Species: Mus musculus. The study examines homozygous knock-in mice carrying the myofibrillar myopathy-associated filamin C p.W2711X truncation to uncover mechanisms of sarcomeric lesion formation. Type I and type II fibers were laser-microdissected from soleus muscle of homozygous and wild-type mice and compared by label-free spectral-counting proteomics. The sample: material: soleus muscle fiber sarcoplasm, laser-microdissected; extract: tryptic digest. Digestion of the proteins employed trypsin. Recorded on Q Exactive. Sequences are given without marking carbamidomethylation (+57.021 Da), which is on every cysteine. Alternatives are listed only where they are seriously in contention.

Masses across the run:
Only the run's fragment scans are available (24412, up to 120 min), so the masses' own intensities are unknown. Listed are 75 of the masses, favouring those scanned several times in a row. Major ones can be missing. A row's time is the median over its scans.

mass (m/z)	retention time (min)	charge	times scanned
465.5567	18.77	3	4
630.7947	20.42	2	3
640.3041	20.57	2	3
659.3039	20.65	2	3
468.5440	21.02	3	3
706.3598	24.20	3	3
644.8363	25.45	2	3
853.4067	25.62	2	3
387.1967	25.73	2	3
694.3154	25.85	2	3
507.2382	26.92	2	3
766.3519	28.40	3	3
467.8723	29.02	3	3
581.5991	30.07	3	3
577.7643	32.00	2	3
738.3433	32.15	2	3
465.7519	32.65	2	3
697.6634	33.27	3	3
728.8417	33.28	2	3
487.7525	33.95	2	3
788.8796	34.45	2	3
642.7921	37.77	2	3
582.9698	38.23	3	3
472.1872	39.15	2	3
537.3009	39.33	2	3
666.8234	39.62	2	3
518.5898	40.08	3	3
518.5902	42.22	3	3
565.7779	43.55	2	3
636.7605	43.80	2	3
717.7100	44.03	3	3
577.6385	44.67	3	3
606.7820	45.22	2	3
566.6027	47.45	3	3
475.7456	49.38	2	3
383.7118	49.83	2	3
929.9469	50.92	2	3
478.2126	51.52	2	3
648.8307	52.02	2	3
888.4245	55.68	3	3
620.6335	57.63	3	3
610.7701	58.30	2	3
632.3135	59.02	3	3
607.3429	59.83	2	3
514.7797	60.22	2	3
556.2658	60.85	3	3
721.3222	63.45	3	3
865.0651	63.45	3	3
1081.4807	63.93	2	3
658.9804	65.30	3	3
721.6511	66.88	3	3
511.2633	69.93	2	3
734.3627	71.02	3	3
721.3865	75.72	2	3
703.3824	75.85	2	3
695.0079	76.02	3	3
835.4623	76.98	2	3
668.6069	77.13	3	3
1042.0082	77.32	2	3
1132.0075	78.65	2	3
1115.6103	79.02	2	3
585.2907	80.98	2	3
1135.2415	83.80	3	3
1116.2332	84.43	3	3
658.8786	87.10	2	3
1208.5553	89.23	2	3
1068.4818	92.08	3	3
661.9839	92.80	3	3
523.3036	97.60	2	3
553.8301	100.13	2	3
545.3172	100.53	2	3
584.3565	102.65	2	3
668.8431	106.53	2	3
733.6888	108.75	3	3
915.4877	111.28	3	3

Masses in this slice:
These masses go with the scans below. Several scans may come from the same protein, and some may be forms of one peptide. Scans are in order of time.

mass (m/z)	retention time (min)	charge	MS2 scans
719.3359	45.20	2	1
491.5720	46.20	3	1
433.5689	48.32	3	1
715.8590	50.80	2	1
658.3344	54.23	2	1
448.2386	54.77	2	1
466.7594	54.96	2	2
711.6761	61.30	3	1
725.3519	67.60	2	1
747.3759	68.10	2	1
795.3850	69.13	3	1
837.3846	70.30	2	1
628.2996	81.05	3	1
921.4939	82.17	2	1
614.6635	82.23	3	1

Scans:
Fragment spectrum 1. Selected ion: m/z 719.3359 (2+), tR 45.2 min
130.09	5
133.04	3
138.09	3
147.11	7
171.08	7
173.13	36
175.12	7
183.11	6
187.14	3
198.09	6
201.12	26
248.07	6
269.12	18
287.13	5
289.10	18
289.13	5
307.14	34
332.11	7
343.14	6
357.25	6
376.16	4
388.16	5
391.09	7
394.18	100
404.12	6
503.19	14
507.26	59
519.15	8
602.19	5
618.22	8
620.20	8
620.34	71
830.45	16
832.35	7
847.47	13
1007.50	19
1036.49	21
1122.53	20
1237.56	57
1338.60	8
Top candidate: VTDDCQVLLSCK [99%]
Fragment matches: y_1-NH3 = 130.09, imm(C(cam)) = 133.04, y_1 = 147.11, a_2 = 173.13, b_2-H2O = 183.11, b_2 = 201.12, int SC = 248.07, int CQ = 289.10, y_2-H2O = 289.13, y_2 = 307.14, int TDD = 332.11, y_3-H2O = 376.16, int CQV = 388.16, int DDC = 391.09, y_3 = 394.18, int DCQ = 404.12, int DCQV = 503.19, y_4 = 507.26, int DDCQ = 519.15, y_5 = 620.34, y_7-NH3 = 830.45, y_7 = 847.47, y_8 = 1007.50, y_9 = 1122.53, y_10 = 1237.56, y_11 = 1338.60

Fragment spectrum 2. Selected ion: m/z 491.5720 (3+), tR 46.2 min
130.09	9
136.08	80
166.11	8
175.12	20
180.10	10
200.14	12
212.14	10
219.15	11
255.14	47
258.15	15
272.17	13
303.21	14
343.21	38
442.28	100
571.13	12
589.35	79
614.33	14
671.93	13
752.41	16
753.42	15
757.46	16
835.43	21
Top candidate: QESTSTSYFVAPR [99%]
Fragment matches: imm(Y) = 136.08, y_1 = 175.12, y_2-NH3 = 255.14, y_2 = 272.17, y_3 = 343.21, y_4 = 442.28, y_5 = 589.35, y_6 = 752.41

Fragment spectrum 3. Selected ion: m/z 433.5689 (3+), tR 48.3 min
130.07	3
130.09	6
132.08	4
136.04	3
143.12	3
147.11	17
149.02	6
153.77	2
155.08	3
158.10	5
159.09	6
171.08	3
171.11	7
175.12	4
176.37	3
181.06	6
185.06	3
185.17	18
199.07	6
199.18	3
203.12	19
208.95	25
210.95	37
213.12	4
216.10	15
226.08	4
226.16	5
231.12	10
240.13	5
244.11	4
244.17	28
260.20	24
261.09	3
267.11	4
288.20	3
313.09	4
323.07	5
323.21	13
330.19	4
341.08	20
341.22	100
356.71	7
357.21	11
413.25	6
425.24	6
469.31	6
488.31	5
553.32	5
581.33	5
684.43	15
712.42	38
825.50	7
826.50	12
Top candidate: NEMVIGWKPPK [99%]
Fragment matches: y_1-NH3 = 130.09, y_1 = 147.11, imm(W) = 159.09, y_3++ = 171.11, int MV-CO = 203.12, a_2 = 216.10, b_2-H2O = 226.08, y_2-H2O = 226.16, int MV = 231.12, int GW = 244.11, y_2 = 244.17, int EM = 261.09, y_3-H2O = 323.21, y_3 = 341.22, y_6++ = 356.71, y_7++ = 413.25, y_4 = 469.31, y_6 = 712.42, y_7 = 825.50

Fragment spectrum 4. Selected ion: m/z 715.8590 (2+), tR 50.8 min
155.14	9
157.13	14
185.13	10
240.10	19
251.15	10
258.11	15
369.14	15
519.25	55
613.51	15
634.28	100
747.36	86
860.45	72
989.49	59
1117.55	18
Top candidate: LAEQELLDSNE(+14.02)R [80%]
Fragment matches: a_2 = 157.13, b_2 = 185.13, int EQ-H2O = 240.10, int EQ = 258.11, y_4 = 519.25, y_5 = 634.28, y_6 = 747.36, y_7 = 860.45, y_8 = 989.49, y_9 = 1117.55

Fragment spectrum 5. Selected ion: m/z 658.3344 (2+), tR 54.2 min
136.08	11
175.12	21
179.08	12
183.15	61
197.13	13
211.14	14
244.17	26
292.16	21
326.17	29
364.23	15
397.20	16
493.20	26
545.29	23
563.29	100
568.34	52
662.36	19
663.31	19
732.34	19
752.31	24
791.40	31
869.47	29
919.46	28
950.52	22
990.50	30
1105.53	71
Top candidate: PLDAQEVPFGSR [99%]
Fragment matches: y_1 = 175.12, a_2 = 183.15, int VP = 197.13, b_2 = 211.14, b_3 = 326.17, b_4 = 397.20, y_5 = 563.29, y_6 = 662.36, y_7 = 791.40, y_8 = 919.46, y_9 = 990.50, y_10 = 1105.53

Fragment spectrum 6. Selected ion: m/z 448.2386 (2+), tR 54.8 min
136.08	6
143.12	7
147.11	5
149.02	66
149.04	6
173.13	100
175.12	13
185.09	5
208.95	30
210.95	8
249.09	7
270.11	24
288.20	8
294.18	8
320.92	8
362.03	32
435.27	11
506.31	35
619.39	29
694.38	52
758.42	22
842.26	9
Top candidate: M(+15.99)ELAFLR [99%]
Fragment matches: y_1 = 175.12, a_2 = 249.09, y_2 = 288.20, y_3 = 435.27, y_4 = 506.31, y_5 = 619.39

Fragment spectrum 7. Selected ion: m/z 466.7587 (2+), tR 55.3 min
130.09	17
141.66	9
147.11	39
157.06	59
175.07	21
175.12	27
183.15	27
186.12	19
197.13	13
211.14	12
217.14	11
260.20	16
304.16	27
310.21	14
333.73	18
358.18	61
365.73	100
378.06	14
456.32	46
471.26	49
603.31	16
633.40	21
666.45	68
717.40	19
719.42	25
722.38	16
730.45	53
Top candidate: no reliable match

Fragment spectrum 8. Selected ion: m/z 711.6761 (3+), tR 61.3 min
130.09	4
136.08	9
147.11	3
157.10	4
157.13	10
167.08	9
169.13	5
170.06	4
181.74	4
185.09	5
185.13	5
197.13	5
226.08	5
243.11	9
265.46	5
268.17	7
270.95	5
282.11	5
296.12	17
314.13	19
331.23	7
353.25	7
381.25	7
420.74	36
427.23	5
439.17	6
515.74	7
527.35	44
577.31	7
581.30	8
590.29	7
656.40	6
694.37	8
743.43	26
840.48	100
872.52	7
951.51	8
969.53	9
Top candidate: ALNQYGMSDPSEPSEPVALK [99%]
Fragment matches: y_1-NH3 = 130.09, imm(Y) = 136.08, y_1 = 147.11, int PS-CO = 157.10, a_2 = 157.13, int PS-H2O = 167.08, int PV-CO = 169.13, int PS = 185.09, b_2 = 185.13, int PV = 197.13, int NQ = 243.11, int PVA = 268.17, int PSE-H2O = 296.12, int PSE = 314.13, y_3 = 331.23, int PVAL = 381.25, y_8++ = 420.74, b_4 = 427.23, int YGMS = 439.17, y_5 = 527.35, y_11++ = 577.31, int PSEPVA = 581.30, b_5 = 590.29, y_6 = 656.40, y_7 = 743.43, y_8 = 840.48, y_9-H2O = 951.51, y_9 = 969.53

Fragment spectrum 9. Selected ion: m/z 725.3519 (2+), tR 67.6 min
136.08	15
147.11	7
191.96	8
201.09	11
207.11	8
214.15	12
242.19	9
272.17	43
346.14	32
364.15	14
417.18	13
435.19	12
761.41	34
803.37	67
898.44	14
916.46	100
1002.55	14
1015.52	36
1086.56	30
Top candidate: EAYAVLSWEEPR [99%]
Fragment matches: imm(Y) = 136.08, b_2 = 201.09, y_2 = 272.17, b_3-H2O = 346.14, b_3 = 364.15, b_4-H2O = 417.18, b_4 = 435.19, y_6 = 803.37, y_7-H2O = 898.44, y_7 = 916.46, y_8 = 1015.52, y_9 = 1086.56

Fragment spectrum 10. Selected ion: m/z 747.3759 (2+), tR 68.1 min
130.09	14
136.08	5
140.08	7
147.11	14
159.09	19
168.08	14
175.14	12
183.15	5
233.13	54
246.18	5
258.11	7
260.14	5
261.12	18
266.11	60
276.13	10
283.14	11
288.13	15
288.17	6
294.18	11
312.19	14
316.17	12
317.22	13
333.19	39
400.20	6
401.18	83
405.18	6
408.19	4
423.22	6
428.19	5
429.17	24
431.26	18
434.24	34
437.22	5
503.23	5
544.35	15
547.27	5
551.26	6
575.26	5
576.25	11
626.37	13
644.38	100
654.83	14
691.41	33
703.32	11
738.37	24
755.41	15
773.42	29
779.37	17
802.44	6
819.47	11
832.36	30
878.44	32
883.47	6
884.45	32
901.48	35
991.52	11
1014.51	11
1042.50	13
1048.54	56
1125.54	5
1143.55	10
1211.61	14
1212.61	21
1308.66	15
Top candidate: QGPYFQEPLTWK [99%]
Fragment matches: y_1-NH3 = 130.09, imm(Y) = 136.08, y_1 = 147.11, imm(W) = 159.09, b_2-H2O = 168.08, int PY-CO = 233.13, int QE = 258.11, int TW-CO = 260.14, int PY = 261.12, b_3-NH3 = 266.11, int FQ = 276.13, b_3 = 283.14, int TW = 288.13, int PLT-H2O = 294.18, int PLT = 312.19, y_2-NH3 = 316.17, y_2 = 333.19, int FQE = 405.18, int PYF = 408.19, b_4-H2O = 428.19, b_4-NH3 = 429.17, y_3 = 434.24, b_5-H2O = 575.26, b_5-NH3 = 576.25, y_5-H2O = 626.37, y_5 = 644.38, y_10++ = 654.83, b_6-H2O = 703.32, precursor-H2O++ = 738.37, y_6-H2O = 755.41, y_6 = 773.42, b_7-H2O = 832.36, y_7-H2O = 883.47, y_7-NH3 = 884.45, y_7 = 901.48, b_9-H2O = 1042.50, y_8 = 1048.54, b_10-H2O = 1143.55, y_9 = 1211.61, y_10 = 1308.66

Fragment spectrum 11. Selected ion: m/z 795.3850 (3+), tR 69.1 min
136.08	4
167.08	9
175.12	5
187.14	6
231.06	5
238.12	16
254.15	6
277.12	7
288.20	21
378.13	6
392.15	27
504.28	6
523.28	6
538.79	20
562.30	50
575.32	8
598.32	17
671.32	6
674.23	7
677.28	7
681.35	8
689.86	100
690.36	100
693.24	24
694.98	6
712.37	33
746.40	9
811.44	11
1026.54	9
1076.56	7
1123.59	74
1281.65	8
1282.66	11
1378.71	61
Top candidate: N(+0.98)DFEDAVTIPSAPTNVHASEIR [98%]
Fragment matches: y_1 = 175.12, b_2 = 231.06, int FE = 277.12, y_2 = 288.20, b_3 = 378.13, int DFE = 392.15, y_4 = 504.28, y_10++ = 562.30, y_5 = 575.32, y_13-NH3++ = 681.35, y_13++ = 689.86, y_13++ 13C = 690.36, b_6 = 693.24, y_6 = 712.37, y_14++ = 746.40, y_7 = 811.44, y_9 = 1026.54, y_10 = 1123.59, y_12 = 1281.65, y_12 13C = 1282.66, y_13 = 1378.71

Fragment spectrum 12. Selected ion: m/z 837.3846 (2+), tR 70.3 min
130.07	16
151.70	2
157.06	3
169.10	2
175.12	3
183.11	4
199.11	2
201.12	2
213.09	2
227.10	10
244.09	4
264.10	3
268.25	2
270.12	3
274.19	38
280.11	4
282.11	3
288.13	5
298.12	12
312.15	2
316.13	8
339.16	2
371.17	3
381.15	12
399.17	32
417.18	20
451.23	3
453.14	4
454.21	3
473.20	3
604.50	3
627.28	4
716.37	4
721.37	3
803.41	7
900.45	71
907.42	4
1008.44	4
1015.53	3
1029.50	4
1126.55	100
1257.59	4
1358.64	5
Top candidate: EWTMPEPGPPYDVR [99%]
Fragment matches: y_1 = 175.12, int PE-CO = 199.11, int PE = 227.10, y_2 = 274.19, a_2 = 288.13, b_2-H2O = 298.12, b_2 = 316.13, b_3-H2O = 399.17, b_3 = 417.18, int PPYD = 473.20, int PGPPYD = 627.28, y_7 = 803.41, y_8 = 900.45, y_9 = 1029.50, y_10 = 1126.55, y_11 = 1257.59, y_12 = 1358.64

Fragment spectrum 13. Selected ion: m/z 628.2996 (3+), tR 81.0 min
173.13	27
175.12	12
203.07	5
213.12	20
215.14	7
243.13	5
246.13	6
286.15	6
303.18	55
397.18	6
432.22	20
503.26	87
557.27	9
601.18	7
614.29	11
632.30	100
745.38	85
Top candidate: SLTCLFSDDVLEAEQR [90%]
Fragment matches: a_2 = 173.13, y_1 = 175.12, int SD = 203.07, int LT = 215.14, int LE = 243.13, y_2-NH3 = 286.15, y_2 = 303.18, y_3 = 432.22, y_4 = 503.26, b_5-H2O = 557.27, y_5-H2O = 614.29, y_5 = 632.30, y_6 = 745.38

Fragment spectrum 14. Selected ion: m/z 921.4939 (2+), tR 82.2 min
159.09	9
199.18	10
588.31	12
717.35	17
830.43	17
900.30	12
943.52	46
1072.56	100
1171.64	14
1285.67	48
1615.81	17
Top candidate: LISGWNVEILEQGEVR [99%]
Fragment matches: imm(W) = 159.09, a_2 = 199.18, y_5 = 588.31, y_6 = 717.35, y_7 = 830.43, y_8 = 943.52, y_9 = 1072.56, y_10 = 1171.64, y_11 = 1285.67, y_14 = 1615.81

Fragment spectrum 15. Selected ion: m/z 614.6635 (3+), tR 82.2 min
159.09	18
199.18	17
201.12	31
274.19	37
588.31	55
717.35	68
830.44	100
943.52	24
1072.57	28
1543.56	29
Same neutral mass as scan 14, at another charge and at about the same time. Shared peaks include scan 14's y_5, y_6, y_7, y_8 and y_9.
Top candidate: LISGWNVEILEQGEVR [90%]
Fragment matches: imm(W) = 159.09, a_2 = 199.18, int IS = 201.12, y_2 = 274.19, y_5 = 588.31, y_6 = 717.35, y_7 = 830.44, y_8 = 943.52, y_9 = 1072.57

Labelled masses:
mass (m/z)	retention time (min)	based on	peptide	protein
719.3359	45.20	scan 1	VTDDCQVLLSCK	Myom3
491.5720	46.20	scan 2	QESTSTSYFVAPR	Synpo2
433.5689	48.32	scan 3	NEMVIGWKPPK	Myom3
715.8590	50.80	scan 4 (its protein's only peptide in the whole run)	LAEQELLDSNE(+14.02)R (uncertain)	Myh3, if the peptide is right (rests on one peptide)
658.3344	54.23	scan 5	PLDAQEVPFGSR	Lmod3
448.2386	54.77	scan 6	M(+15.99)ELAFLR	Myom3
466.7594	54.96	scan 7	not assigned	-
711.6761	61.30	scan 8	ALNQYGMSDPSEPSEPVALK	Myom3
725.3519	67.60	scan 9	EAYAVLSWEEPR	Myom3
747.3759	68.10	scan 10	QGPYFQEPLTWK	Myom3
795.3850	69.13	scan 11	N(+0.98)DFEDAVTIPSAPTNVHASEIR	Myom3
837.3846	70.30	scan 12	EWTMPEPGPPYDVR	Myom3
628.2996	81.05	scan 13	SLTCLFSDDVLEAEQR	Myom3
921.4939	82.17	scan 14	LISGWNVEILEQGEVR	Myom3
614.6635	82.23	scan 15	LISGWNVEILEQGEVR	Myom3

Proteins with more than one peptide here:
- Scans 1, 3, 6, 8, 9, 10, 11, 12, 13, 14 and 15: 10 peptides of Myomesin-3 (Myom3, A2ABU4). These scans cover residues 111-117, 289-304, 493-526, 578-597, 716-726, 798-811, 1010-1025 and 1120-1143 of its 1439 residues.